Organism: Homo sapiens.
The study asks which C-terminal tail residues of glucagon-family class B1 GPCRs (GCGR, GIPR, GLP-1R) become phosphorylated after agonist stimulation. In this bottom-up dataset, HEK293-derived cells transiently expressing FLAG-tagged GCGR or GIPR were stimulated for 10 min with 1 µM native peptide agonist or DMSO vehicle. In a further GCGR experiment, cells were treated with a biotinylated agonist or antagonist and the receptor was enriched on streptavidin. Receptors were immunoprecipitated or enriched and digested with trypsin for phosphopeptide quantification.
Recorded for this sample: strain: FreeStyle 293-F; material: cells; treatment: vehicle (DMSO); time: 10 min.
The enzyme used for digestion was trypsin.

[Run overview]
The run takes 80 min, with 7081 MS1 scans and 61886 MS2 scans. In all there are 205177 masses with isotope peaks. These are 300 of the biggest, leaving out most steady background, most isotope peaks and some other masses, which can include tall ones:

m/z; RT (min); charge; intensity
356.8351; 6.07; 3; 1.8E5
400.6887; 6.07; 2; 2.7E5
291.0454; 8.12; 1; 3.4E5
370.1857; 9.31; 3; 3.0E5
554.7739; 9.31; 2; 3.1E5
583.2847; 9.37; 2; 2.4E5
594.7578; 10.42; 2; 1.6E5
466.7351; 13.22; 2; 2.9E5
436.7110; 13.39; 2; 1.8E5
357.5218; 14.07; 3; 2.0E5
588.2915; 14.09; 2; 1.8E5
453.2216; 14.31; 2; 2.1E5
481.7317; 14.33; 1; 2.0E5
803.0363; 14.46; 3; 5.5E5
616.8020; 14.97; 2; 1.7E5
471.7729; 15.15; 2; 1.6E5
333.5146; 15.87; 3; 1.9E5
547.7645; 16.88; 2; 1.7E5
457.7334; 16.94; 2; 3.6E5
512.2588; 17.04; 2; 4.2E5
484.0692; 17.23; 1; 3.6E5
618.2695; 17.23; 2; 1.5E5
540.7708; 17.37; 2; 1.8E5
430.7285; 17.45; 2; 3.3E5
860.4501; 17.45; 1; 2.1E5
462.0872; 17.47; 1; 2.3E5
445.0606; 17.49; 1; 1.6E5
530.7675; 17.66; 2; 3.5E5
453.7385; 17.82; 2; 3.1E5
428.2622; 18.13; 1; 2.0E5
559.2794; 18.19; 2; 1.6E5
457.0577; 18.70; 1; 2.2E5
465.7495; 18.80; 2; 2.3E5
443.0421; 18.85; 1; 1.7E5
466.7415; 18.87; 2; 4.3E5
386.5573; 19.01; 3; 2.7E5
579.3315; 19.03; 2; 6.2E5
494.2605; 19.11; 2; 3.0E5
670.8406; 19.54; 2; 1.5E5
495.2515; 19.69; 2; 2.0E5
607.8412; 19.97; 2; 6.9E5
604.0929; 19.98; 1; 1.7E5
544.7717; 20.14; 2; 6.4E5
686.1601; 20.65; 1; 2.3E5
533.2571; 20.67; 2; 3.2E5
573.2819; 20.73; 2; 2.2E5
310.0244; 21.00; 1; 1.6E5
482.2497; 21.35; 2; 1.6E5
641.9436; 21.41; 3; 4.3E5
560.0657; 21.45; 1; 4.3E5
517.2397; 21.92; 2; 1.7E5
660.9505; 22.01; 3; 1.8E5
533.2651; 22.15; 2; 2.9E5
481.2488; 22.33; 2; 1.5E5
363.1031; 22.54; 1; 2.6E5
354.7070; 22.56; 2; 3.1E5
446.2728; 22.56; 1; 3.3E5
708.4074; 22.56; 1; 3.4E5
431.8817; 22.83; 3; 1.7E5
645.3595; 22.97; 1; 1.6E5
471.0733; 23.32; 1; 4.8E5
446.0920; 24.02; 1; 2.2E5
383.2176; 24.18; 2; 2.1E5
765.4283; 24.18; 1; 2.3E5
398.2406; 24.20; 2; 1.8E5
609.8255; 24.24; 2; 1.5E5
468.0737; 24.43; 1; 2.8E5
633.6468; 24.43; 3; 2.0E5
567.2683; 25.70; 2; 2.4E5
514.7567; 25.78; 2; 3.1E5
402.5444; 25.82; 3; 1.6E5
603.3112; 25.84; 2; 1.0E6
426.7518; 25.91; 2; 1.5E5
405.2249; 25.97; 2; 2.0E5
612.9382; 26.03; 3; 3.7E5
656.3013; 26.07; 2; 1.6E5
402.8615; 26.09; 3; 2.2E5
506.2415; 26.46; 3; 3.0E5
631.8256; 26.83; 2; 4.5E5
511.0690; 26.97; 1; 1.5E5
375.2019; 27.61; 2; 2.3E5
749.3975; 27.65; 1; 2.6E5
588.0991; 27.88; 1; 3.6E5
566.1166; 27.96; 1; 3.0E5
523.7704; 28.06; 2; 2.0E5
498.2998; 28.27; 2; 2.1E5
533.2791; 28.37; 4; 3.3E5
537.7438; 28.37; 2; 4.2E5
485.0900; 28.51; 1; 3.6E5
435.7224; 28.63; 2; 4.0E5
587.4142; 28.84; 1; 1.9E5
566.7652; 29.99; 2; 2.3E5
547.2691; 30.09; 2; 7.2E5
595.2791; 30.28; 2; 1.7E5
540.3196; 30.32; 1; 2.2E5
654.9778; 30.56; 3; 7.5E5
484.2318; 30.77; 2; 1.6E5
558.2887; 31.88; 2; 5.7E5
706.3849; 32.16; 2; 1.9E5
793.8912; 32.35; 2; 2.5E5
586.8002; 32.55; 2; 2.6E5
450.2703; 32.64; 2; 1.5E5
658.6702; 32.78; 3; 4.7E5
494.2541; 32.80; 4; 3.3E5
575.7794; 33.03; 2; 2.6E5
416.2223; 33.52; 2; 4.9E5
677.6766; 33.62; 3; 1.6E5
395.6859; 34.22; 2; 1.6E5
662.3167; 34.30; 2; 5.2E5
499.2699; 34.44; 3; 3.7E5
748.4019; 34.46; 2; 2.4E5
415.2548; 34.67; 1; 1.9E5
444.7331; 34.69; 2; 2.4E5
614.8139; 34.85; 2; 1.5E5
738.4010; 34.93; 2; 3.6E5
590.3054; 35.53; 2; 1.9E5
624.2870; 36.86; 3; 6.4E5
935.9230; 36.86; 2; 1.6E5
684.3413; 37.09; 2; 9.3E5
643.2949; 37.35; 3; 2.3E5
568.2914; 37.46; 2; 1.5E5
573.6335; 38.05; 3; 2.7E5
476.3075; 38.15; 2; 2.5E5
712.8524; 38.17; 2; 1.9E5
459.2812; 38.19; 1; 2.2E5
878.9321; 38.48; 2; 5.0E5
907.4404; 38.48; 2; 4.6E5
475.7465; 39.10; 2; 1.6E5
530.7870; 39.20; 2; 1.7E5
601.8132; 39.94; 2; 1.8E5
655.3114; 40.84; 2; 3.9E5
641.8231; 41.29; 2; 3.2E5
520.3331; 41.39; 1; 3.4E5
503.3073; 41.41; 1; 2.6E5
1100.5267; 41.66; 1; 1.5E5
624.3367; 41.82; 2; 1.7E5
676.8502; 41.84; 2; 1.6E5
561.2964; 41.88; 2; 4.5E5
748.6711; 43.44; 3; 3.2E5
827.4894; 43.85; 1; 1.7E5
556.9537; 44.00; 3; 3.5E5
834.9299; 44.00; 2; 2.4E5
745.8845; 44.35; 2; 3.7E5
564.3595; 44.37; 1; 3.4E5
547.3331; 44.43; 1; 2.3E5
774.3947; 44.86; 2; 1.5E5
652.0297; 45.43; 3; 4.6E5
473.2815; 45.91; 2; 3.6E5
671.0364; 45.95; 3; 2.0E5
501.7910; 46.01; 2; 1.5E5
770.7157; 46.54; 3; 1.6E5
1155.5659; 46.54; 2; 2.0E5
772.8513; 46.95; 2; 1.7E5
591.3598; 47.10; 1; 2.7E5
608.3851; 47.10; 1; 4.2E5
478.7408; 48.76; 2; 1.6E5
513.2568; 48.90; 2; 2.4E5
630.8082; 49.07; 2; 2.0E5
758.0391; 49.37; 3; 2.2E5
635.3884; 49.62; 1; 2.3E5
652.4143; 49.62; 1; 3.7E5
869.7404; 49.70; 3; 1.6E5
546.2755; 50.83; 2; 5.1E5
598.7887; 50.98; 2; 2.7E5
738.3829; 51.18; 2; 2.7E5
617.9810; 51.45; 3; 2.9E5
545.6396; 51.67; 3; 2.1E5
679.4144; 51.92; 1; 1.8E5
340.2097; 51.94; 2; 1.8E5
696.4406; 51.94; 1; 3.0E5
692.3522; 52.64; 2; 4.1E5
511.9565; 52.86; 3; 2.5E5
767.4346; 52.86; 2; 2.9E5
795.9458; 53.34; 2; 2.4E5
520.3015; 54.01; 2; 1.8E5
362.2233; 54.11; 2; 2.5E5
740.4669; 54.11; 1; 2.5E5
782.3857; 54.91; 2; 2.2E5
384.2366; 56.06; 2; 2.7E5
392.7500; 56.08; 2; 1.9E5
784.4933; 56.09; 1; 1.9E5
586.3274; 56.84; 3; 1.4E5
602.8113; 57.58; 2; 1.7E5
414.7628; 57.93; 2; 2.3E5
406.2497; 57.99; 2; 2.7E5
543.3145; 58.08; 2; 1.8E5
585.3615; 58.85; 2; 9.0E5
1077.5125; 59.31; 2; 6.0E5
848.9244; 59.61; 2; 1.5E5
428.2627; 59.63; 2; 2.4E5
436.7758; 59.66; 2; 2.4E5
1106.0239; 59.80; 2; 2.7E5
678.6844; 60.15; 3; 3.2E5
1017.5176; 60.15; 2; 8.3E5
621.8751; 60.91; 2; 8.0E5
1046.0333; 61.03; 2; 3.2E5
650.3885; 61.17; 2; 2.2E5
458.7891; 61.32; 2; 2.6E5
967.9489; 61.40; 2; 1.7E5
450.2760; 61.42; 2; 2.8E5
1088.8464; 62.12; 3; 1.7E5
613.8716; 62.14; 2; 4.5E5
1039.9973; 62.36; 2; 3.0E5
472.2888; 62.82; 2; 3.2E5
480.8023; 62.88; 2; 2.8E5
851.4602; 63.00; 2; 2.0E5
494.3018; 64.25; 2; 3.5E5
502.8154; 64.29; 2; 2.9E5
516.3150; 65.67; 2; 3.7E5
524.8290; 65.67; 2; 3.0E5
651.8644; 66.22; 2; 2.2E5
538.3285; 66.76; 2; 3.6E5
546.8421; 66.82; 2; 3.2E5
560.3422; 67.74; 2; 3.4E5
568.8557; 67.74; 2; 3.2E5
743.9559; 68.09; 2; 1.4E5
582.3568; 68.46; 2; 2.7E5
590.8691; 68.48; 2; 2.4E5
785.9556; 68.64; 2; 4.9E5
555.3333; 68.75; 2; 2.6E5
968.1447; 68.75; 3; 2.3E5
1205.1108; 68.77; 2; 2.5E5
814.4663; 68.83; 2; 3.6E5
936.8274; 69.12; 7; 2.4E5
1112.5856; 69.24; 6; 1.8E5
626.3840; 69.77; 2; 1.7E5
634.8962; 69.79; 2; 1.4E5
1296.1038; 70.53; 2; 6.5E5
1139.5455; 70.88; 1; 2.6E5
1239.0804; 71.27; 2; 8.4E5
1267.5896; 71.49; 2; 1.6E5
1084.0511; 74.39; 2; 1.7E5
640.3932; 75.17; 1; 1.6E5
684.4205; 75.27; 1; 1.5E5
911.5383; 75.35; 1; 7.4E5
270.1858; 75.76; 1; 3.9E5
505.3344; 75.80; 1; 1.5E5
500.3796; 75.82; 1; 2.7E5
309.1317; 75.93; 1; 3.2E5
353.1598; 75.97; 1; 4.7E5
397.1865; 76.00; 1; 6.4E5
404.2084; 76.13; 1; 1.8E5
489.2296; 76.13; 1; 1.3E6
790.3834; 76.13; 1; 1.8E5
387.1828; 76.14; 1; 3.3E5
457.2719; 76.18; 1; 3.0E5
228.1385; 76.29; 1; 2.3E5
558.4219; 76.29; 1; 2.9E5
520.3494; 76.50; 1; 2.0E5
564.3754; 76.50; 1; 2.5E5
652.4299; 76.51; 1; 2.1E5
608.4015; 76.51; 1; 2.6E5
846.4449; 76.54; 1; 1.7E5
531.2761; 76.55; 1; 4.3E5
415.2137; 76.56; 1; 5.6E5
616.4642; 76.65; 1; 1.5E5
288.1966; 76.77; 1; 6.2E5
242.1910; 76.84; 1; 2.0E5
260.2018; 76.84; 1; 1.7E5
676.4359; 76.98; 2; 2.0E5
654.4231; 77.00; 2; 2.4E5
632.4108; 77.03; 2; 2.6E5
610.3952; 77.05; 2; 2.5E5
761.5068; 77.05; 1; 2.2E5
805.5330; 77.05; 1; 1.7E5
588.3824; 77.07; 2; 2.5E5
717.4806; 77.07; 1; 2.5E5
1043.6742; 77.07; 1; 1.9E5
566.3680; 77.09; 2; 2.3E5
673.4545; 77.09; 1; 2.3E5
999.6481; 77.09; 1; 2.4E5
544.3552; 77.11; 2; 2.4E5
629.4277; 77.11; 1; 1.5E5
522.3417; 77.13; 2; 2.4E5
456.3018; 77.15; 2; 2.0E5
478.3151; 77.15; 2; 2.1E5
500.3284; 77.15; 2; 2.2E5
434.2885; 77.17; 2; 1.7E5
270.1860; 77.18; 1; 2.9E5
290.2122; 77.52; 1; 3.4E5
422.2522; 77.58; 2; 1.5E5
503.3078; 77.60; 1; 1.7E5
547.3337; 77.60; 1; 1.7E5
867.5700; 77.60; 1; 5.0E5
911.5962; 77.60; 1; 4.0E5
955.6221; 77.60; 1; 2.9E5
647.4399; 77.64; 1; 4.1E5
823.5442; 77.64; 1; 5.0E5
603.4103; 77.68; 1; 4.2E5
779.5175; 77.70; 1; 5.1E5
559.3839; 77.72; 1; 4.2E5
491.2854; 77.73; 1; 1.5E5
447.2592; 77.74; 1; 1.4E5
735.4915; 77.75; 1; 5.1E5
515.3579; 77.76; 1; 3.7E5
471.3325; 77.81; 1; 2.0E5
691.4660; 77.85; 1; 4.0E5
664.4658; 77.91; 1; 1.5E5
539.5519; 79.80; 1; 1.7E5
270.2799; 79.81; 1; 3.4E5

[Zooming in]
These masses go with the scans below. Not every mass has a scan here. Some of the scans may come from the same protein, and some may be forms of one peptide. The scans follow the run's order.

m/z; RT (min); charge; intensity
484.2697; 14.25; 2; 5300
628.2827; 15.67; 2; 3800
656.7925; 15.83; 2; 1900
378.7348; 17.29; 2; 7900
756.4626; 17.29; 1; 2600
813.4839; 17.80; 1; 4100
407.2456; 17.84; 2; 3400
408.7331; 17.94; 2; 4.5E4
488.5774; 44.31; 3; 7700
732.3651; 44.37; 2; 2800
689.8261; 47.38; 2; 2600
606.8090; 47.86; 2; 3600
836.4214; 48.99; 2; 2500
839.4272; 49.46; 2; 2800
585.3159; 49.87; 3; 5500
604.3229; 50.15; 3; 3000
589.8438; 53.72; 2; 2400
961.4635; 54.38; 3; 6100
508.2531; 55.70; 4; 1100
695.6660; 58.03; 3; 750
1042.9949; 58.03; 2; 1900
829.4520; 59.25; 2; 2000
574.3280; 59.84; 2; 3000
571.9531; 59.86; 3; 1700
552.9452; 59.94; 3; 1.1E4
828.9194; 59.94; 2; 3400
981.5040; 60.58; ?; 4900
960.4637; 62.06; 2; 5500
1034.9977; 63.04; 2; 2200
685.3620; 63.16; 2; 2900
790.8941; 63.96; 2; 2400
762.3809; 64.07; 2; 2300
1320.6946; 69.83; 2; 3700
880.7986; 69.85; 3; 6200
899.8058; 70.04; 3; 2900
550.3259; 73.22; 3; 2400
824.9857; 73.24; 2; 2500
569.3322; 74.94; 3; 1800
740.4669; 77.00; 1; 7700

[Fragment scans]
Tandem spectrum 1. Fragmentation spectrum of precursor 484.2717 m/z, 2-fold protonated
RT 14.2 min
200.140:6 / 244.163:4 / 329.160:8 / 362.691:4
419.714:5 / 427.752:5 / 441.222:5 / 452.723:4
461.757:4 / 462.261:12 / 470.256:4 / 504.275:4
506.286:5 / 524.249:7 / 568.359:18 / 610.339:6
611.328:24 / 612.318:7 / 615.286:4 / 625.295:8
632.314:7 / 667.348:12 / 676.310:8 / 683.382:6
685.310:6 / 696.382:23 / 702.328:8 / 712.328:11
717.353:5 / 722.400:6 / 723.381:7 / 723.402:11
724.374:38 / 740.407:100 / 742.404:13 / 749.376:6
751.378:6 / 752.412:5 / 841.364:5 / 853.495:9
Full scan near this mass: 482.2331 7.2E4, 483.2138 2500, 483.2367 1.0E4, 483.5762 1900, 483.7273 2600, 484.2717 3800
Ranked matches:
1) (cam)-GLGDRPAPK (prob. 80%)
From: ATPase family AAA domain-containing protein 3A (ATAD3A, Q9NVI7) (or a close relative), if the peptide is right
Peaks accounted for:
740.407 → y7
724.374 → b7
696.382 → a7
568.359 → y5
853.495 → y8
329.160 → internal GDR
723.381 → y7-NH3
722.400 → y7-H2O
200.140 → a2
683.382 → y6
362.691 → b7(2+)
244.163 → y2

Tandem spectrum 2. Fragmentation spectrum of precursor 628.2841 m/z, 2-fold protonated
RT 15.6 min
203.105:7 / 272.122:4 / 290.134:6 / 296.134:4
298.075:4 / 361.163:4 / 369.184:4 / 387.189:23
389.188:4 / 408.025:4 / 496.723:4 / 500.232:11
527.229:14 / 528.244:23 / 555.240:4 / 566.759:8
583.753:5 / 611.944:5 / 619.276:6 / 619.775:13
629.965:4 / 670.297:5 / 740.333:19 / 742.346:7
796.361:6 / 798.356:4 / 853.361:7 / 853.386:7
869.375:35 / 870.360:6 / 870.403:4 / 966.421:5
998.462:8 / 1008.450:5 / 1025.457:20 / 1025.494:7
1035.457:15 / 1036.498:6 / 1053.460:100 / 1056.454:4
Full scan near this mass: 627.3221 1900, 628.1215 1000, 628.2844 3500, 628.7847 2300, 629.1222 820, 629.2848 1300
Ranked matches:
1) AEGPGRGDEPSPS (prob. 99%)
From: ATPase family AAA domain-containing protein 3A (ATAD3A, Q9NVI7)
Peaks accounted for:
1053.460 → b11
869.375 → b9
387.189 → y4
528.244 → y11(2+)
740.333 → b8
1035.457 → b11-H2O
527.229 → b11(2+)
619.775 → parent-NH3(2+)
566.759 → b12-H2O(2+)
998.462 → y10
203.105 → y2
619.276 → parent-H2O(2+)
290.134 → y3
966.421 → b10
583.753 → y12-H2O(2+)
272.122 → y3-H2O

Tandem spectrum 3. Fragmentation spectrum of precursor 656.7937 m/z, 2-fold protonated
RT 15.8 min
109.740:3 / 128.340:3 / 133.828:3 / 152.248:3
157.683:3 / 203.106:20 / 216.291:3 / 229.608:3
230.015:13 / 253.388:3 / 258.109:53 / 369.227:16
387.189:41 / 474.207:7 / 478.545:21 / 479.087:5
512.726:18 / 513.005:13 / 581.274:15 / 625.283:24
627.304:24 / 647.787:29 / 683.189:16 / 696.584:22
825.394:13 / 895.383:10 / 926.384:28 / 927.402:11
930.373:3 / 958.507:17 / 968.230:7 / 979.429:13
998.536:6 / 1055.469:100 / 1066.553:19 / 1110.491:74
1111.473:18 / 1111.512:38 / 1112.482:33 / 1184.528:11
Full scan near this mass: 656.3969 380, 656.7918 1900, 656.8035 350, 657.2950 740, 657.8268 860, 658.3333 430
Ranked matches: unknown

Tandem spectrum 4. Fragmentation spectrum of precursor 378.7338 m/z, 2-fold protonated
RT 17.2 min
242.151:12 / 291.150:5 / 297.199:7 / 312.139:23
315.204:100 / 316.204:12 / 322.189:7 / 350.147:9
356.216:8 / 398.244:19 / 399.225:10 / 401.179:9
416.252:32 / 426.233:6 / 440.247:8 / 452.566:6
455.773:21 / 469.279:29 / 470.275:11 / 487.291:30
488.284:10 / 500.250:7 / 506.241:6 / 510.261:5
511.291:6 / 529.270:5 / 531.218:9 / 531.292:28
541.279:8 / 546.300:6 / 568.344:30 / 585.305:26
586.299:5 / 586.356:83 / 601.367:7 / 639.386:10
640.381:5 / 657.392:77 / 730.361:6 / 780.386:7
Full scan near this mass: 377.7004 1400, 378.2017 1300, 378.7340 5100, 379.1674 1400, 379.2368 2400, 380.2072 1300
Ranked matches:
1) VAVATPAK (prob. 99%)
From: Nucleolin (NCL, P19338)
Peaks accounted for:
315.204 → y3
586.356 → y6
657.392 → y7
416.252 → y4
568.344 → y6-H2O
487.291 → y5
469.279 → y5-H2O
398.244 → y4-H2O
242.151 → internal AVA
639.386 → y7-H2O
399.225 → y4-NH3

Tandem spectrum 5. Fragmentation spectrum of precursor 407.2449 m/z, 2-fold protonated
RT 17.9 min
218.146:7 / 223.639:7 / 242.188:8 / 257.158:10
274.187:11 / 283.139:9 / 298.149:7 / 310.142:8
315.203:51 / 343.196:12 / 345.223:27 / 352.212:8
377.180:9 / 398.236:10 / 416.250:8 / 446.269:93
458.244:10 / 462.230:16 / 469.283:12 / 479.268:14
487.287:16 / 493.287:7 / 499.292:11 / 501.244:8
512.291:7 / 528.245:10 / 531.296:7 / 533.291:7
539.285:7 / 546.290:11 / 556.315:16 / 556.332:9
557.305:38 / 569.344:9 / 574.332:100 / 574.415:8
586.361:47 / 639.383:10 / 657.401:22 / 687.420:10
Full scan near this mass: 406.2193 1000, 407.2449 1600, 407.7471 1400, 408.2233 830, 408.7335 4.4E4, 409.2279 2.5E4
Compared with scan 4, this peptide measures about 57.02 Da heavier. The peaks in common include that scan's y3, y4, y5, y6 and y7.
Ranked matches:
1) (cam)-VAVATPAK (prob. 90%)
From: Nucleolin (NCL, P19338)
Peaks accounted for:
315.203 → y3
586.361 → y6
657.401 → y7
487.287 → y5
343.196 → internal AVAT
469.283 → y5-H2O
499.292 → b5
398.236 → b4
639.383 → y7-H2O
416.250 → y4
218.146 → y2

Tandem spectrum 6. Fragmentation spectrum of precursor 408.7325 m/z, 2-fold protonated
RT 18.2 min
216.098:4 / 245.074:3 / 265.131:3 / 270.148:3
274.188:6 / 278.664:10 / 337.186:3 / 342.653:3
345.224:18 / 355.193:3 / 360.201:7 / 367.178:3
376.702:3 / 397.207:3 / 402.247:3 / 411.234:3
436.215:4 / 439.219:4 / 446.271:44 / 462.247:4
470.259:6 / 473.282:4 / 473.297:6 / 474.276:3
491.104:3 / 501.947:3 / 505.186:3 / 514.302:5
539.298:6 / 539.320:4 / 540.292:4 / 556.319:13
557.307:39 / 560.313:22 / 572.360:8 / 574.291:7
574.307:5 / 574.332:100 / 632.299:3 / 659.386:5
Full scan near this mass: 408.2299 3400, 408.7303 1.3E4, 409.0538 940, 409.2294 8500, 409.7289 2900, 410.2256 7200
Ranked matches: unknown

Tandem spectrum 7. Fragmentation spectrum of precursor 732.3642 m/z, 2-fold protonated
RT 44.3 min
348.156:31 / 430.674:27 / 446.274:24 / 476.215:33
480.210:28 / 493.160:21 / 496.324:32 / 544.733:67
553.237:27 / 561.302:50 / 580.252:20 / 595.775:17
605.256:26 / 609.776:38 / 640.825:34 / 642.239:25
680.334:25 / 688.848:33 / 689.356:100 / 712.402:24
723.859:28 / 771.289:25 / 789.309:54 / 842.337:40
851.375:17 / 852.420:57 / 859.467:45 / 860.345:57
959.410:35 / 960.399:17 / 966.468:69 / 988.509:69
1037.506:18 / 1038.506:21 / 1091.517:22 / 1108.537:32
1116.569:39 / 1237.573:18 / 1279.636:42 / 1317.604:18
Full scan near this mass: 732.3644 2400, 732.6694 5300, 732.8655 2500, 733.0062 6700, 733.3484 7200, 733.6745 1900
Ranked matches:
1) SPYQEFTDHLVK (prob. 99%)
From: Small ribosomal subunit protein uS5 (RPS2, P15880)
Peaks accounted for:
988.509 → y8
859.467 → y7
1279.636 → y10
1116.569 → y9
609.776 → b10(2+)
688.848 → y11(2+)
476.215 → b4
496.324 → y4
348.156 → b3
553.237 → b9(2+)
605.256 → b5
680.334 → y11-NH3(2+)
712.402 → y6
1317.604 → b11

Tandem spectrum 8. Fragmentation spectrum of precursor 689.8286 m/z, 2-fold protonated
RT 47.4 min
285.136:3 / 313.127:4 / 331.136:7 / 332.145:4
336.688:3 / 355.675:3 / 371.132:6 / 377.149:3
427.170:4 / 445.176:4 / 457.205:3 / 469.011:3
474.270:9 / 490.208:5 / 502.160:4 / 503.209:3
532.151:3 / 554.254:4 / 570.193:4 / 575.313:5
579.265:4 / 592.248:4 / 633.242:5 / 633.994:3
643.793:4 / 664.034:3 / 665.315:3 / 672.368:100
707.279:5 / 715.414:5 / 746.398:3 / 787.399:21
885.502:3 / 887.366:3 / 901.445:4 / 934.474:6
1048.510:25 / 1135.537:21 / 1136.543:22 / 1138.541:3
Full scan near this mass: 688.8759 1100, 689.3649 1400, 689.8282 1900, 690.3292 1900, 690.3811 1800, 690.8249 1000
Ranked matches:
1) (cam)-WSNFDPTGLER (prob. 85%)
From: ATPase family AAA domain-containing protein 3A (ATAD3A, Q9NVI7) (or a close relative)
Peaks accounted for:
672.368 → y6
1048.510 → y9
1136.543 → y10 13C
1135.537 → y10
787.399 → y7
474.270 → y4
331.136 → b2
934.474 → y8
707.279 → b5
575.313 → y5
427.170 → b3-H2O
313.127 → b2-H2O
592.248 → b4
445.176 → b3
336.688 → y6(2+)
887.366 → b7-H2O

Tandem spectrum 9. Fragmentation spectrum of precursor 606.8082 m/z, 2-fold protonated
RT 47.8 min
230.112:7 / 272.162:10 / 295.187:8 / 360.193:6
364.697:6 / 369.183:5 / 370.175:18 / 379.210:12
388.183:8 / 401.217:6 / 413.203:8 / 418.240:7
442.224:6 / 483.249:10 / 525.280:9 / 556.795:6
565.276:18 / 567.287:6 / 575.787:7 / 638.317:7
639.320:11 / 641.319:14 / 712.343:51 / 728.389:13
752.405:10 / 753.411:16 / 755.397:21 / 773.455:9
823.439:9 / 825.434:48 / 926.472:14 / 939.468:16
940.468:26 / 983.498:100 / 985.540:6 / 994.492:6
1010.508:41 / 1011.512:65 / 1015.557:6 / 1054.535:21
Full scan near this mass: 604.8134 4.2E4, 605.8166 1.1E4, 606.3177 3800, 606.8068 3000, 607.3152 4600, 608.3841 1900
Ranked matches:
1) (cam)-TAGTLFGEGFR (prob. 85%)
From: ATPase family AAA domain-containing protein 3A (ATAD3A, Q9NVI7) (or a close relative)
Peaks accounted for:
983.498 → y9
712.343 → y6
825.434 → y7
1054.535 → y10
370.175 → b4-H2O
565.276 → y5
926.472 → y8
379.210 → y3
272.162 → internal GTL
388.183 → b4
230.112 → b2

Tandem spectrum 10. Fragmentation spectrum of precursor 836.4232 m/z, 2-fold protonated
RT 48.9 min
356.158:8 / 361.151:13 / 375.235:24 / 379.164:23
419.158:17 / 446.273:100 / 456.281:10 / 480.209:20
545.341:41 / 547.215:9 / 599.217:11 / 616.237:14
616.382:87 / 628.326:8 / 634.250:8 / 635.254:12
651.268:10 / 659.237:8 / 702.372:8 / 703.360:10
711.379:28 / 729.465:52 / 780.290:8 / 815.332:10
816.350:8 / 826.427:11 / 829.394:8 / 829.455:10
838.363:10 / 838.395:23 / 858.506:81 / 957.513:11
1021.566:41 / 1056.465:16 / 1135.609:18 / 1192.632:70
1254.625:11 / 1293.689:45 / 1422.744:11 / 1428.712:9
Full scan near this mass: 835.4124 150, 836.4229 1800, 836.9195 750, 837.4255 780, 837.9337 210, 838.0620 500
Ranked matches:
1) YSQTGNYELAVALSR (prob. 99%)
From: Dolichyl-diphosphooligosaccharide--protein glycosyltransferase 48 kDa subunit (DDOST, P39656)
Peaks accounted for:
446.273 → y4
616.382 → y6
858.506 → y8
1192.632 → y11
729.465 → y7
1293.689 → y12
1021.566 → y9
545.341 → y5
711.379 → y13(2+)
375.235 → y3
379.164 → b3
480.209 → b4
1135.609 → y10
1056.465 → b9
361.151 → b3-H2O
651.268 → b6
634.250 → b6-NH3
702.372 → y13-H2O(2+)

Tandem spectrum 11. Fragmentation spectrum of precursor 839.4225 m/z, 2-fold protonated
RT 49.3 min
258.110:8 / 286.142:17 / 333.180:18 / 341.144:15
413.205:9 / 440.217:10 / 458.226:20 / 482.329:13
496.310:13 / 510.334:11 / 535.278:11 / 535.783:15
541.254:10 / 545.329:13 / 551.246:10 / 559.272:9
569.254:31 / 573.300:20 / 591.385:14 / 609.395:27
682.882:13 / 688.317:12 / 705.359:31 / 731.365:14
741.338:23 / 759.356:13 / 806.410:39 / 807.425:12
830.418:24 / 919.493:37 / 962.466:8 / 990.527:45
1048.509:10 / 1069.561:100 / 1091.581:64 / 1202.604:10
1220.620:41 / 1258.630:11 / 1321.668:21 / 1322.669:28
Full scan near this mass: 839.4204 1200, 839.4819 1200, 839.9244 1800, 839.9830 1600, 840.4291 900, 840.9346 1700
Ranked matches:
1) VGEATETALTC(cam)LVE(cam)K (prob. 70%)
From: Sarcoplasmic/endoplasmic reticulum calcium ATPase 2 (ATP2A2, P16615) (or a close relative), if the peptide is right
Peaks accounted for:
1091.581 → y9
990.527 → y8
1220.620 → y10
806.410 → y6
919.493 → y7
569.254 → b6-H2O
705.359 → y5
1322.669 → y11 13C
830.418 → parent-H2O(2+)
741.338 → b8-H2O
1321.668 → y11
458.226 → b5
333.180 → y2
286.142 → b3
759.356 → b8
545.329 → y4
688.317 → b7
440.217 → b5-H2O
1202.604 → y10-H2O
258.110 → internal GEA

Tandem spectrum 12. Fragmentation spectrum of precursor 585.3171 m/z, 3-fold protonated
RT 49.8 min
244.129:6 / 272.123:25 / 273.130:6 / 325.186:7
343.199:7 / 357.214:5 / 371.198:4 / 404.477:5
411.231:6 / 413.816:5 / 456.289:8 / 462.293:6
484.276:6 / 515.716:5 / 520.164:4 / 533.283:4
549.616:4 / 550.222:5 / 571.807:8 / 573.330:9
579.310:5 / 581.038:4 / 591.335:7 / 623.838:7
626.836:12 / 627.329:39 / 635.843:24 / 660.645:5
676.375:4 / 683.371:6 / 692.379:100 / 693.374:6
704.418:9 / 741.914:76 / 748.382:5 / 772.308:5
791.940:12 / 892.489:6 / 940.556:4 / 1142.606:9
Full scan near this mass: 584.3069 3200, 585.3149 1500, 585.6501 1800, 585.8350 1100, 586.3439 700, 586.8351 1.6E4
Ranked matches:
1) GDVVLQSDHVIETLTK (prob. 99%)
From: Unconventional myosin-Ic (MYO1C, O00159)
Peaks accounted for:
692.379 → y12(2+)
741.914 → y13(2+)
627.329 → y11-NH3(2+)
272.123 → b3
635.843 → y11(2+)
626.836 → y11-H2O(2+)
1142.606 → y10
704.418 → y6
573.330 → y5-H2O
571.807 → y10(2+)
343.199 → a4
591.335 → y5
462.293 → y4
244.129 → a3
484.276 → b5
683.371 → y12-H2O(2+)
579.310 → parent-H2O(3+)
371.198 → b4
940.556 → y8

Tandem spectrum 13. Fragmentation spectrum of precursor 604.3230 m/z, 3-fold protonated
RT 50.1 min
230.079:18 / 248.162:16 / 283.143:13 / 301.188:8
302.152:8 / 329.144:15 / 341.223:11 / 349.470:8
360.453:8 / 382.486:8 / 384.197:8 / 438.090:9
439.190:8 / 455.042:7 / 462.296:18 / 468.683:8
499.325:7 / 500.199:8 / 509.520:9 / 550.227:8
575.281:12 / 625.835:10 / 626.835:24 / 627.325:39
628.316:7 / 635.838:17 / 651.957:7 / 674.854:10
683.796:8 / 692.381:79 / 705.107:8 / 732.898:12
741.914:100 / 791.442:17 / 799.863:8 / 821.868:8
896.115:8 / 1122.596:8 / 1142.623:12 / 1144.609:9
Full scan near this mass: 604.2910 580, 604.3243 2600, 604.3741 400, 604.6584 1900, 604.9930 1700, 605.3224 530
Ranked matches:
1) (cam)-GDVVLQSDHVIETLTK (prob. 35%)
From: Unconventional myosin-Ic (MYO1C, O00159), if the peptide is right
Peaks accounted for:
741.914 → y13(2+)
692.381 → y12(2+)
627.325 → y11-NH3(2+)
626.835 → y11-H2O(2+)
462.296 → y4
230.079 → b2
635.838 → y11(2+)
791.442 → y14(2+)
248.162 → y2
329.144 → b3
1142.623 → y10
732.898 → y13-H2O(2+)
341.223 → internal VLQ

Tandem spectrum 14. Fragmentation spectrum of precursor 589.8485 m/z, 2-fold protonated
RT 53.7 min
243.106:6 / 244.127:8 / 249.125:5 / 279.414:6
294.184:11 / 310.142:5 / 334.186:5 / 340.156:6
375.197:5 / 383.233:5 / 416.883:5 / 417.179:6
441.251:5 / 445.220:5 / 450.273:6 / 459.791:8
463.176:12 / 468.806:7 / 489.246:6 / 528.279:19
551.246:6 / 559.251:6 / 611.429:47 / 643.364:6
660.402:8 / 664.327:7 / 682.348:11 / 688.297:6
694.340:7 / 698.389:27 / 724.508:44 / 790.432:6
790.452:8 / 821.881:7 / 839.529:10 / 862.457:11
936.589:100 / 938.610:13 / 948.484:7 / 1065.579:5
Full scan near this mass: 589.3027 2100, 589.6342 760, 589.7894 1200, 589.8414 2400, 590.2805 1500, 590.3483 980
Ranked matches:
1) (cam)-ANPDLPILIR (prob. 35%)
From: NADH dehydrogenase [ubiquinone] 1 alpha subcomplex subunit 2 (NDUFA2, O43678), if the peptide is right
Peaks accounted for:
936.589 → y8
611.429 → y5
724.508 → y6
839.529 → y7
459.791 → y8-H2O(2+)
468.806 → y8(2+)
551.246 → b5-NH3
340.156 → b3
243.106 → b2

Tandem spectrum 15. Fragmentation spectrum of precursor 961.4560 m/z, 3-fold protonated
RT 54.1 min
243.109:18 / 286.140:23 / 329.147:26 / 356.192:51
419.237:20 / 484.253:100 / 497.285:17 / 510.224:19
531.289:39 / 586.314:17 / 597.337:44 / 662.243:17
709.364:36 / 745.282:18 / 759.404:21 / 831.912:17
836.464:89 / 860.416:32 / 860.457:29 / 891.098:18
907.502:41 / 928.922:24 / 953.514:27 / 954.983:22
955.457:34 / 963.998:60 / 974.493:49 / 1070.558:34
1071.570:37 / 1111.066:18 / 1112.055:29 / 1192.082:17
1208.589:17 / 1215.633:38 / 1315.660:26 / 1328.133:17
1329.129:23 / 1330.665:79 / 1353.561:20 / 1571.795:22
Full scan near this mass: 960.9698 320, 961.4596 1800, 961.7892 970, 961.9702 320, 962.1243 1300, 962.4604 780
Ranked matches:
1) VEGDTC(cam)SLNEFTITGSTYAPIGEVH(cam)K (prob. 30%)
2) VEGDTC(cam)SLNEFTITGSTYAPIGE(cam)VHK (prob. 5%)
The fragments leave the site open.
From: Sarcoplasmic/endoplasmic reticulum calcium ATPase 2 (ATP2A2, P16615), if the peptide is right
Peaks accounted for, assuming the first:
836.464 → y7
907.502 → y8
1071.570 → y9 13C
955.457 → parent-H2O(3+)
1070.558 → y9
1315.660 → y12
286.140 → b3
1353.561 → b12
1111.066 → y20(2+)
662.243 → b6
586.314 → y10(2+)

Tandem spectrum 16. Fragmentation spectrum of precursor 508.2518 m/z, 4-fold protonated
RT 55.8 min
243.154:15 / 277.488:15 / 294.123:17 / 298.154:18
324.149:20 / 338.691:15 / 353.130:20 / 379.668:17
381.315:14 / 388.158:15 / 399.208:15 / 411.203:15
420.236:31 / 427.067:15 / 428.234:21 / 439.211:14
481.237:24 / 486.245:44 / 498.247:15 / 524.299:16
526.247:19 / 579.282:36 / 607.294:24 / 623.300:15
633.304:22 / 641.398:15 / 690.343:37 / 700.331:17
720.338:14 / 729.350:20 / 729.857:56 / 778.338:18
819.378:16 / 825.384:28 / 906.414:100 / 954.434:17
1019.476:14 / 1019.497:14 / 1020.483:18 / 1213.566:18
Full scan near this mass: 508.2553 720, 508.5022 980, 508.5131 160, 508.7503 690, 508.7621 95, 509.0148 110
Ranked matches:
1) (cam)-LAFPSPFGHLSEGFSHSR (prob. 35%)
From: Sequestosome-1 (SQSTM1, Q13501), if the peptide is right
Peaks accounted for:
906.414 → y8
486.245 → y4
690.343 → y6
607.294 → y11(2+)
633.304 → y5
729.350 → y13(2+)
1213.566 → y11
819.378 → y7
623.300 → internal PSPFGH
411.203 → y15(4+)
399.208 → y3
439.211 → internal PFGH
720.338 → y13-H2O(2+)
1019.497 → y9

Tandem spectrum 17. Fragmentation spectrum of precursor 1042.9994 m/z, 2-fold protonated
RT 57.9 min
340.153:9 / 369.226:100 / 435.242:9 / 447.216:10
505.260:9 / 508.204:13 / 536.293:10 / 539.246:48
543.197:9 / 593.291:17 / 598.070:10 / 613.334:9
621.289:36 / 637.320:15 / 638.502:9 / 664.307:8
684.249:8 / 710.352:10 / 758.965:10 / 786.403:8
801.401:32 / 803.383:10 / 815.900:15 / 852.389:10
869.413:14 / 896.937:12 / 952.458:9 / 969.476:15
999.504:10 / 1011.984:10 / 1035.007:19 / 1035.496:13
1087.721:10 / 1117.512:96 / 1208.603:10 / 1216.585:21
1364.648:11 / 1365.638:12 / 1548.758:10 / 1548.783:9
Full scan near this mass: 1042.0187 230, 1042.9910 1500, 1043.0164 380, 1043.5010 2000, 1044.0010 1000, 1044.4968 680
Ranked matches:
1) YETNLTFVGC(cam)VGM(ox)LDPPR (prob. 90%)
From: Sarcoplasmic/endoplasmic reticulum calcium ATPase 2 (ATP2A2, P16615)
Peaks accounted for:
369.226 → y3
1117.512 → y10
621.289 → b5
801.401 → y7
1216.585 → y11
593.291 → a5
869.413 → b7
508.204 → b4
896.937 → y16(2+)
852.389 → b7-NH3
952.458 → y17-H2O(2+)

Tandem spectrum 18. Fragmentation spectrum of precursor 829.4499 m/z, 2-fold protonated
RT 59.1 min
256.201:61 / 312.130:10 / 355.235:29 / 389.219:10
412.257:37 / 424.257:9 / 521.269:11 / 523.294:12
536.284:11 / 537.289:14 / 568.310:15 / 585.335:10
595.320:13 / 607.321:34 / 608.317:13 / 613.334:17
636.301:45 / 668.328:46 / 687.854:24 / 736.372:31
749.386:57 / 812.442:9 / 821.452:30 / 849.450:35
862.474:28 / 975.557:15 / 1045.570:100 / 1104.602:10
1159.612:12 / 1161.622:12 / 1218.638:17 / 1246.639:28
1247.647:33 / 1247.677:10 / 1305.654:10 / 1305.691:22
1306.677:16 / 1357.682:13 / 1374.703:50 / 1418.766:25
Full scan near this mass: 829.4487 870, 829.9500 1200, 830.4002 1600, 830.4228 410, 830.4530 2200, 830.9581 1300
Ranked matches:
1) (cam)-LLQSNPVLEAFGNAK (prob. 70%)
From: Unconventional myosin-Ic (MYO1C, O00159) (or a close relative), if the peptide is right
Peaks accounted for:
1045.570 → y10
256.201 → a2
1374.703 → y13
412.257 → b3
849.450 → y8
607.321 → y6
1247.647 → y12 13C
736.372 → y7
1246.639 → y12
687.854 → y13(2+)
613.334 → b5
595.320 → b5-H2O
1357.682 → y13-NH3
523.294 → y10(2+)
1159.612 → y11
536.284 → y5
585.335 → a5
1104.602 → b10-H2O
389.219 → y4
424.257 → internal NPVL

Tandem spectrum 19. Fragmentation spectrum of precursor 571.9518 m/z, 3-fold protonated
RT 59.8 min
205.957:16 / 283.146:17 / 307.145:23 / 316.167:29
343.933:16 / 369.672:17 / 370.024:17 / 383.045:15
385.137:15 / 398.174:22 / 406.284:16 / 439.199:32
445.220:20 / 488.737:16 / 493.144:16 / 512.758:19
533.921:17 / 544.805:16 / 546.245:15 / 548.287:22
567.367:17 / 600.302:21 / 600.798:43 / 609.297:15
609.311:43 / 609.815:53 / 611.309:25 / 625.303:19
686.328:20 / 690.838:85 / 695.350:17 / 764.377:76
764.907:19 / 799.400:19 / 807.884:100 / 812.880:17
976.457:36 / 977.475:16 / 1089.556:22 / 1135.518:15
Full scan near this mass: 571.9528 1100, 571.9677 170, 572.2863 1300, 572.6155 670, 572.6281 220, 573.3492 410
Ranked matches:
1) VSFYQLSH(cam)FLQC(cam)K (prob. 75%)
From: Sarcoplasmic/endoplasmic reticulum calcium ATPase 2 (ATP2A2, P16615), if the peptide is right
Peaks accounted for:
807.884 → y12(2+)
690.838 → y10(2+)
764.377 → y11(2+)
609.815 → y9(2+) 13C
600.798 → y9-NH3(2+)
609.311 → y9(2+)
976.457 → y7
439.199 → internal FYQ
316.167 → b3-H2O
307.145 → y2
398.174 → internal SFY
548.287 → y4
1089.556 → y8
600.302 → y9-H2O(2+)
445.220 → y6(2+)
625.303 → b5
695.350 → y5
488.737 → y7(2+)

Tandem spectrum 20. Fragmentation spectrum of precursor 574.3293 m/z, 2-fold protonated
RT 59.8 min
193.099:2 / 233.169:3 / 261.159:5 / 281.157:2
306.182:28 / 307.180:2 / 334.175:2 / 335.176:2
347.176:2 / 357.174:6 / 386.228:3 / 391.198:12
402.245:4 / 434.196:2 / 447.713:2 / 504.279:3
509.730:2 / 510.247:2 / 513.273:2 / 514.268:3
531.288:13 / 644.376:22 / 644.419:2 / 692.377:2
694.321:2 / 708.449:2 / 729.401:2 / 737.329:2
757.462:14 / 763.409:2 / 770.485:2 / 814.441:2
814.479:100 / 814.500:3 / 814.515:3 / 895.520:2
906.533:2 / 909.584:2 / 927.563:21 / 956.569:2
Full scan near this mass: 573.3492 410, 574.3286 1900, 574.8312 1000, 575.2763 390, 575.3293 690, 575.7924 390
Ranked matches:
1) (cam)-YLGLLENLR (prob. 90%)
From: Unconventional myosin-Ic (MYO1C, O00159)
Peaks accounted for:
814.479 → y7
306.182 → a2
644.376 → y5
927.563 → y8
757.462 → y6
531.288 → y4
391.198 → b3
357.174 → internal LEN
402.245 → y3
514.268 → y4-NH3
504.279 → b4
193.099 → a1
334.175 → b2
513.273 → y4-H2O

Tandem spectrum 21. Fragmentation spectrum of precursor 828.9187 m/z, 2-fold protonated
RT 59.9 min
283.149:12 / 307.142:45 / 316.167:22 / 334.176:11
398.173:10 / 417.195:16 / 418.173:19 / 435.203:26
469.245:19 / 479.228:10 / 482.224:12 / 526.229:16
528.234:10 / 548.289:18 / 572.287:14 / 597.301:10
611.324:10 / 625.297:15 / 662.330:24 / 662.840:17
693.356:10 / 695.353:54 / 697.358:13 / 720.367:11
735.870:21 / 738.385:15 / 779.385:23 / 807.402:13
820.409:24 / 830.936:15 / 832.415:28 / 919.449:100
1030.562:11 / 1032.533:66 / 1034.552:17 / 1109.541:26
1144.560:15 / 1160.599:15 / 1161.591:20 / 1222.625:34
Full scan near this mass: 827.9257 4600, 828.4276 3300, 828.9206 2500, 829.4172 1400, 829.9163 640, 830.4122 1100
Ranked matches:
1) VSFYQLSHFLQC(cam)K (prob. 99%)
From: Sarcoplasmic/endoplasmic reticulum calcium ATPase 2 (ATP2A2, P16615)
Peaks accounted for:
919.449 → y7
1032.533 → y8
695.353 → y5
307.142 → y2
1222.625 → b10
832.415 → y6
1109.541 → b9
435.203 → y3
820.409 → parent-NH3(2+)
662.330 → y10(2+)
779.385 → y12(2+)
316.167 → b3-H2O
735.870 → y11(2+)
418.173 → y3-NH3
548.289 → y4
526.229 → internal SFYQ
417.195 → y3-H2O
738.385 → b6
625.297 → b5
1160.599 → y9
572.287 → y9-NH3(2+)
807.402 → b7-H2O
720.367 → b6-H2O
334.176 → b3
597.301 → a5
398.173 → internal SFY
479.228 → b4-H2O

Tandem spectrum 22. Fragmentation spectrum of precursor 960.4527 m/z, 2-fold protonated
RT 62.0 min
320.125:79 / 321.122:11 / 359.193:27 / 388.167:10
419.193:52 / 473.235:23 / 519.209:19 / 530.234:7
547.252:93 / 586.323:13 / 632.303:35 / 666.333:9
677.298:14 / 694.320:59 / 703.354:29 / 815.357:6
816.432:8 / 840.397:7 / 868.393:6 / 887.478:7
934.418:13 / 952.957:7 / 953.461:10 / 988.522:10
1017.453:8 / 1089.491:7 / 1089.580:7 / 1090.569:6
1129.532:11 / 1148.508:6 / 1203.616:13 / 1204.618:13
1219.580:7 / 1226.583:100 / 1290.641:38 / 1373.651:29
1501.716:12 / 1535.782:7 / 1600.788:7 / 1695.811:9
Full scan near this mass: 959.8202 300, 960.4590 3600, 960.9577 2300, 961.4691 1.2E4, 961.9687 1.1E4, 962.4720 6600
Ranked matches:
1) (cam)-FDVQFPENNWINPDK (prob. 75%)
From: DnaJ homolog subfamily A member 2 (DNAJA2, O60884), if the peptide is right
Peaks accounted for:
1226.583 → y10
547.252 → b4
320.125 → b2
694.320 → b5
419.193 → b3
1373.651 → y11
359.193 → y3
473.235 → y4
677.298 → b5-NH3
586.323 → y5
1501.716 → y12
1129.532 → y9
1600.788 → y13
530.234 → b4-NH3
1148.508 → b9

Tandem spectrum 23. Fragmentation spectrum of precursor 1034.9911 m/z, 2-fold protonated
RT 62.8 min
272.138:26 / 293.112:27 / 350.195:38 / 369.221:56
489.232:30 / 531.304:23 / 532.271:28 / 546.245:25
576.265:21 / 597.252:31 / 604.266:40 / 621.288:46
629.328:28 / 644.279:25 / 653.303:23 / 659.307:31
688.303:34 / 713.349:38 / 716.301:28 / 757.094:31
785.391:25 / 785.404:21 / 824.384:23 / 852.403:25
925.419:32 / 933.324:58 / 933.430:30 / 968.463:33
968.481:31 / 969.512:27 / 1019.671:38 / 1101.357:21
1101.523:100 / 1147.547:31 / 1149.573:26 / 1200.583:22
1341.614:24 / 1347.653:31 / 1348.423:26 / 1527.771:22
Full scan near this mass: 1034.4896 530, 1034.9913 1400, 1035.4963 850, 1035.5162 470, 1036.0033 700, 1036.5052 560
Compared with scan 17, the neutral mass is about 16.02 Da lighter. Shared peaks include that scan's b5 and y3. Shifted by that mass: that scan's y11 to 1200.583.
Ranked matches:
1) YETNLTFVGC(cam)VGMLDPPR (prob. 90%)
From: Sarcoplasmic/endoplasmic reticulum calcium ATPase 2 (ATP2A2, P16615)
Peaks accounted for:
1101.523 → y10
369.221 → y3
621.288 → b5
604.266 → b5-NH3
968.481 → b8
1347.653 → y12
293.112 → b2
1341.614 → b12
1200.583 → y11
785.404 → y7

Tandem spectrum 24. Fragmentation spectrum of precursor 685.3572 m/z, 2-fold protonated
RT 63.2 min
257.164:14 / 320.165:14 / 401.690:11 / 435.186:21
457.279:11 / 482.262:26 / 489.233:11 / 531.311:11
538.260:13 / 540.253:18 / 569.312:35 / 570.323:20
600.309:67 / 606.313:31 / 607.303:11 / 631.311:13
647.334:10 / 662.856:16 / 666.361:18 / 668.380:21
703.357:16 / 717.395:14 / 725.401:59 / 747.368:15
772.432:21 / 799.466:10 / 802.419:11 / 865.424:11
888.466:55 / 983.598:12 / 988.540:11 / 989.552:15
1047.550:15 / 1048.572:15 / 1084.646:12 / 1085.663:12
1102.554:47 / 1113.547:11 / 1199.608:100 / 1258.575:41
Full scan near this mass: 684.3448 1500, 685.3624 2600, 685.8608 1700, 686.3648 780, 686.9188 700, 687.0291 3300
Ranked matches: unassigned

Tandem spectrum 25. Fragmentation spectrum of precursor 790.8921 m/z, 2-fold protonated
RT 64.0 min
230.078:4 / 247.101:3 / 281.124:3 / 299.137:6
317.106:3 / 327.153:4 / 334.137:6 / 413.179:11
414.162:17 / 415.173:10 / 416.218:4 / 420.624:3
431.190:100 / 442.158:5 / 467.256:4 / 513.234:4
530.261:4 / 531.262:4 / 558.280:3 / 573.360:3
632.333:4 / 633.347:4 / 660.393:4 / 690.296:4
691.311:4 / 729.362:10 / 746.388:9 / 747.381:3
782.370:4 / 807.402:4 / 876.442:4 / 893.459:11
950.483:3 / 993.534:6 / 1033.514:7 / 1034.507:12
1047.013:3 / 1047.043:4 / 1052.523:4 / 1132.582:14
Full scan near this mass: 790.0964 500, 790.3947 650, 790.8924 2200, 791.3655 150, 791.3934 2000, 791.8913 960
Ranked matches:
1) (cam)-GVLSAFNFGTVPSNN (prob. 40%)
From: Importin-8 (IPO8, O15397), if the peptide is right
Peaks accounted for:
431.190 → y4
414.162 → y4-NH3
1132.582 → b11-H2O
1034.507 → b10-NH3
893.459 → b8
413.179 → y4-H2O
729.362 → b7-NH3
746.388 → b7
1033.514 → b10-H2O
334.137 → y3
299.137 → internal PSN
230.078 → y2-NH3
876.442 → b8-NH3
782.370 → parent-NH3(2+)
530.261 → y5
513.234 → y5-NH3
281.124 → internal PSN-H2O
317.106 → y3-NH3
950.483 → b9
247.101 → y2

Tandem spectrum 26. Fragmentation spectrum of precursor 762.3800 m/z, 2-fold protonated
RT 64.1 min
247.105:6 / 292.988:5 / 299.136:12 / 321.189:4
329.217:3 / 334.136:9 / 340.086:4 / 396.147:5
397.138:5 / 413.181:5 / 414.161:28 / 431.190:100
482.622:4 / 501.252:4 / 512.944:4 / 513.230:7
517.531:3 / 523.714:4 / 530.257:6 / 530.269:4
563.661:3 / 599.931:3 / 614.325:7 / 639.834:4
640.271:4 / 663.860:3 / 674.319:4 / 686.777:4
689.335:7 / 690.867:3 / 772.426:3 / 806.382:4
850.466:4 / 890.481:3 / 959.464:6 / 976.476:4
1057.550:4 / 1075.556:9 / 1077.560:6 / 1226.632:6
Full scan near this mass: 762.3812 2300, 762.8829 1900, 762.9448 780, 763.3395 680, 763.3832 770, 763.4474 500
Ranked matches:
1) GVLSAFNFGTVPSNN (prob. 90%)
From: Importin-8 (IPO8, O15397)
Peaks accounted for:
431.190 → y4
414.161 → y4-NH3
299.136 → internal PSN
1075.556 → b11-H2O
334.136 → y3
513.230 → y5-NH3
530.257 → y5
247.105 → y2
413.181 → y4-H2O
976.476 → b10-H2O

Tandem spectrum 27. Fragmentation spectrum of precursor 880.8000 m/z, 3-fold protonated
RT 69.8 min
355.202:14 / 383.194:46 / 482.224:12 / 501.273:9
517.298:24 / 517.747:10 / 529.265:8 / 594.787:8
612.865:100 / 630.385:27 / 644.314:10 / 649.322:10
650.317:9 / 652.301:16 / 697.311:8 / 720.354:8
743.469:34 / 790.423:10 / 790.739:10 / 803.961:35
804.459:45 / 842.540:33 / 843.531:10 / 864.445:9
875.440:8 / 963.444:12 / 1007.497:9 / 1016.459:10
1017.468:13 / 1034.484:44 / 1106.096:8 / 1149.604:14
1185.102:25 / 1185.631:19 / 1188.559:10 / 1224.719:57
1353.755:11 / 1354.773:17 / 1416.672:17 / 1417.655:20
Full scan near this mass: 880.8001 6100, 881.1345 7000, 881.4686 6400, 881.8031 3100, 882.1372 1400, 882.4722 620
Ranked matches:
1) ITFTGEADQAPGVEPGDIVLLLQEK (prob. 90%)
From: DnaJ homolog subfamily A member 2 (DNAJA2, O60884)
Peaks accounted for:
612.865 → y11(2+)
1224.719 → y11
383.194 → internal PGVE
804.459 → y15(2+) 13C
1034.484 → b10
803.961 → y15(2+)
743.469 → y6
842.540 → y7
630.385 → y5
517.298 → y4
1416.672 → b14
1017.468 → b10-NH3
963.444 → b9
1353.755 → y12
1188.559 → b12
649.322 → b6
720.354 → b7

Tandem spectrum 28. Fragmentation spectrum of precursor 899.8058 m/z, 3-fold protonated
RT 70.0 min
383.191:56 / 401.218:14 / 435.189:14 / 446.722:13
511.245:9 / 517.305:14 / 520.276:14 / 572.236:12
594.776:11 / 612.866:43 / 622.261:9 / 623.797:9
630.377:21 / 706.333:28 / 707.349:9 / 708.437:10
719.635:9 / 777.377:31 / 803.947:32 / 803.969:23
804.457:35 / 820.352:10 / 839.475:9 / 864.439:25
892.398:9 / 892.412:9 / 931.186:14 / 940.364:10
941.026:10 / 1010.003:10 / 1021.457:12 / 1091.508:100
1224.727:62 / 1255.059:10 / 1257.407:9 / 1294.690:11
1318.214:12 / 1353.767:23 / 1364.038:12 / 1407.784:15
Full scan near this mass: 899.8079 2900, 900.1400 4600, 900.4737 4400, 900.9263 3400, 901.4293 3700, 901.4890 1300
Ranked matches:
1) (cam)-ITFTGEADQAPGVEPGDIVLLLQEK (prob. 40%)
From: DnaJ homolog subfamily A member 2 (DNAJA2, O60884), if the peptide is right
Peaks accounted for:
1091.508 → b10
1224.727 → y11
383.191 → internal PGVE
612.866 → y11(2+)
803.947 → y15(2+)
777.377 → b7
706.333 → b6
1353.767 → y12
630.377 → y5
401.218 → b3-H2O
517.305 → y4
520.276 → b4
435.189 → internal FTGE
892.398 → b8
839.475 → y16(2+)

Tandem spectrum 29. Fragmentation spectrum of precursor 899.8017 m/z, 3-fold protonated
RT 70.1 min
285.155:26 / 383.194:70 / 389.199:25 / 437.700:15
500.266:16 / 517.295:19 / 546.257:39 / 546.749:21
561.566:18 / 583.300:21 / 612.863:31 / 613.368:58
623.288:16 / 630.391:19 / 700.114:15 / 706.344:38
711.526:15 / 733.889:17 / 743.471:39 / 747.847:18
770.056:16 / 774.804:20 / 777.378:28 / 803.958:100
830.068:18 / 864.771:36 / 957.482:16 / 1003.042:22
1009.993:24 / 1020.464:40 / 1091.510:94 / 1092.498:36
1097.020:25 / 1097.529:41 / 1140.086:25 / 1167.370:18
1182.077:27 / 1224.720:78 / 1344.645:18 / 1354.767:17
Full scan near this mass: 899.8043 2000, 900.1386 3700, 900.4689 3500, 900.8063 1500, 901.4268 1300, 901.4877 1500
Ranked matches:
1) (cam)-ITFTGEADQAPGVEPGDIVLLLQEK (prob. 35%)
From: DnaJ homolog subfamily A member 2 (DNAJA2, O60884), if the peptide is right
Peaks accounted for:
803.958 → y15(2+)
1091.510 → b10
1224.720 → y11
383.194 → internal PGVE
1020.464 → b9
743.471 → y6
706.344 → b6
612.863 → y11(2+)
777.378 → b7
1140.086 → y22(2+)
630.391 → y5
517.295 → y4
1344.645 → b13
500.266 → y4-NH3

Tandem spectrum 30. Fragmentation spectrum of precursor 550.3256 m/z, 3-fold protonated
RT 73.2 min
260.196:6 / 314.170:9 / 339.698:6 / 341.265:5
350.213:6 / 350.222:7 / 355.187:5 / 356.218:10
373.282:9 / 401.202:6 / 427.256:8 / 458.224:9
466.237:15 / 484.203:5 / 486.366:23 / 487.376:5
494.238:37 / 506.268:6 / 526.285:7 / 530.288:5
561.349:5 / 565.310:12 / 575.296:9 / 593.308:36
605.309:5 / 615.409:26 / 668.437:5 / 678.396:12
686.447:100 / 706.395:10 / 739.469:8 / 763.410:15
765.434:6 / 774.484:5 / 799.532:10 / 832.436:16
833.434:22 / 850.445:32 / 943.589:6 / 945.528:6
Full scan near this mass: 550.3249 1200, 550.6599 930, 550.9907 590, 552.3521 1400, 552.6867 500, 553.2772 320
Ranked matches:
1) DGALHVIGSLAEILLK (prob. 99%)
From: Importin-8 (IPO8, O15397)
Peaks accounted for:
686.447 → y6
494.238 → b5
593.308 → b6
850.445 → b9
615.409 → y5
486.366 → y4
832.436 → b9-H2O
763.410 → b8
678.396 → a7
565.310 → a6
706.395 → b7
356.218 → internal EIL
799.532 → y7
314.170 → internal LAE
575.296 → b6-H2O
373.282 → y3
427.256 → internal LAEI
350.222 → internal LHV
260.196 → y2
943.589 → y9
401.202 → internal SLAE
668.437 → y6-H2O

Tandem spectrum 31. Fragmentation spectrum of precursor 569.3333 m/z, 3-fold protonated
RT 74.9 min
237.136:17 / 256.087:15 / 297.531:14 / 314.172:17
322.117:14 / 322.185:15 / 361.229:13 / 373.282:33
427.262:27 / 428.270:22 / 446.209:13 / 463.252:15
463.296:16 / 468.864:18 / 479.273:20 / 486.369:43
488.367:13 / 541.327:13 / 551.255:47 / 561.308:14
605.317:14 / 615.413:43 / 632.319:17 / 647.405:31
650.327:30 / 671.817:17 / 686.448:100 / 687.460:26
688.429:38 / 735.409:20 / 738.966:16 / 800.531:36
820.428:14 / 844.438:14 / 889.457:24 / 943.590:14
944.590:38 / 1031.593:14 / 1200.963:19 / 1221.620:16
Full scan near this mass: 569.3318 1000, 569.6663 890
Against scan 30, this peptide measures about 57.02 Da heavier. The peaks in common include that scan's y3, y4, y5, y6 and y9. Moved by the same mass: that scan's b5 to 551.255, b6 to 650.327, b8 to 820.428.
Ranked matches:
1) (cam)-DGALHVIGSLAEILLK (prob. 60%)
2) D(cam)GALHVIGSLAEILLK (prob. 5%)
The fragments leave the site open.
From: Importin-8 (IPO8, O15397), if the peptide is right
Peaks accounted for, assuming the first:
686.448 → y6
551.255 → b5
615.413 → y5
486.369 → y4
373.282 → y3
650.327 → b6
889.457 → b9-H2O
632.319 → b6-H2O
314.172 → internal LAE
237.136 → internal HV
738.966 → y14(2+)
463.296 → y9-H2O(2+)
820.428 → b8
943.590 → y9

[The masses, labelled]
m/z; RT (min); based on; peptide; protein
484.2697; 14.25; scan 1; (cam)-GLGDRPAPK (uncertain); ATAD3A (or a close relative), if the peptide is right
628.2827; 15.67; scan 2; AEGPGRGDEPSPS; ATAD3A
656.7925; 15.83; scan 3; unknown; -
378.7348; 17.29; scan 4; VAVATPAK; NCL
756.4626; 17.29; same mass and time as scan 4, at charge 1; VAVATPAK; NCL
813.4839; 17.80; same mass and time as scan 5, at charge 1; (cam)-VAVATPAK; NCL
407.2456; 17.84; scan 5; (cam)-VAVATPAK; NCL
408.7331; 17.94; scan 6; unknown; -
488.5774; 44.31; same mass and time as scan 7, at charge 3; SPYQEFTDHLVK; RPS2
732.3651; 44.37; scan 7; SPYQEFTDHLVK; RPS2
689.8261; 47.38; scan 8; (cam)-WSNFDPTGLER; ATAD3A (or a close relative)
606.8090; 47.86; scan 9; (cam)-TAGTLFGEGFR; ATAD3A (or a close relative)
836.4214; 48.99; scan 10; YSQTGNYELAVALSR; DDOST
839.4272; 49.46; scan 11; VGEATETALTC(cam)LVE(cam)K (uncertain); ATP2A2 (or a close relative), if the peptide is right
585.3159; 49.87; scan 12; GDVVLQSDHVIETLTK; MYO1C
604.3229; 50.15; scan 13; (cam)-GDVVLQSDHVIETLTK (only a guess); MYO1C, if the peptide is right
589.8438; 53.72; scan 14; (cam)-ANPDLPILIR (only a guess); NDUFA2, if the peptide is right
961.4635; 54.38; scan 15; VEGDTC(cam)SLNEFTITGSTYAPIGEVH(cam)K (only a guess); ATP2A2, if the peptide is right
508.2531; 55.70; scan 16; (cam)-LAFPSPFGHLSEGFSHSR (only a guess); SQSTM1, if the peptide is right
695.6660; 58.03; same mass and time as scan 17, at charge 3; YETNLTFVGC(cam)VGM(ox)LDPPR; ATP2A2
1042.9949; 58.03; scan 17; YETNLTFVGC(cam)VGM(ox)LDPPR; ATP2A2
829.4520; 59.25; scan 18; (cam)-LLQSNPVLEAFGNAK (uncertain); MYO1C (or a close relative), if the peptide is right
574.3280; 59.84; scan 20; (cam)-YLGLLENLR; MYO1C
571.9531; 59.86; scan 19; VSFYQLSH(cam)FLQC(cam)K (uncertain); ATP2A2, if the peptide is right
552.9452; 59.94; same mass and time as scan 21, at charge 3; VSFYQLSHFLQC(cam)K; ATP2A2
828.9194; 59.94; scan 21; VSFYQLSHFLQC(cam)K; ATP2A2
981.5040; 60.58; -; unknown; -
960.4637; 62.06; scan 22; (cam)-FDVQFPENNWINPDK (uncertain); DNAJA2, if the peptide is right
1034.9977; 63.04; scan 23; YETNLTFVGC(cam)VGMLDPPR; ATP2A2
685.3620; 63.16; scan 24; unknown; -
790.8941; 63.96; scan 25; (cam)-GVLSAFNFGTVPSNN (only a guess); IPO8, if the peptide is right
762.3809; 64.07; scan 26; GVLSAFNFGTVPSNN; IPO8
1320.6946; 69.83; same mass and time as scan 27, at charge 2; ITFTGEADQAPGVEPGDIVLLLQEK; DNAJA2
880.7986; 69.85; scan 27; ITFTGEADQAPGVEPGDIVLLLQEK; DNAJA2
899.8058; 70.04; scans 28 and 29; (cam)-ITFTGEADQAPGVEPGDIVLLLQEK (only a guess); DNAJA2, if the peptide is right
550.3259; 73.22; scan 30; DGALHVIGSLAEILLK; IPO8
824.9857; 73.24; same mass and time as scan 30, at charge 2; DGALHVIGSLAEILLK; IPO8
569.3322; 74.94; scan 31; (cam)-DGALHVIGSLAEILLK (uncertain); IPO8, if the peptide is right
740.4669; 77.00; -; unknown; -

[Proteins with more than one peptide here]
- Scans 2, 8 and 9: 3 peptides of ATPase family AAA domain-containing protein 3A (ATAD3A, Q9NVI7). These scans cover residues 47-57, 228-238 and 574-586 of its 586 residues. 2 of the peptides could also come from a close relative. Scan 1 may belong here too.
- Scans 12 and 20: 2 peptides of Unconventional myosin-Ic (MYO1C, O00159). These scans cover residues 648-656 and 990-1005 of its 1063 residues. Scans 13 and 18 may belong here too.
- Scans 17, 21 and 23: 2 peptides of Sarcoplasmic/endoplasmic reticulum calcium ATPase 2 (ATP2A2, P16615). These scans cover residues 586-603 and 864-876 of its 1042 residues. Scans 11, 15 and 19 may belong here too.
- Scans 26 and 30: 2 peptides of Importin-8 (IPO8, O15397). These scans cover residues 431-446 and 1023-1037 of its 1037 residues. Scans 25 and 31 may belong here too.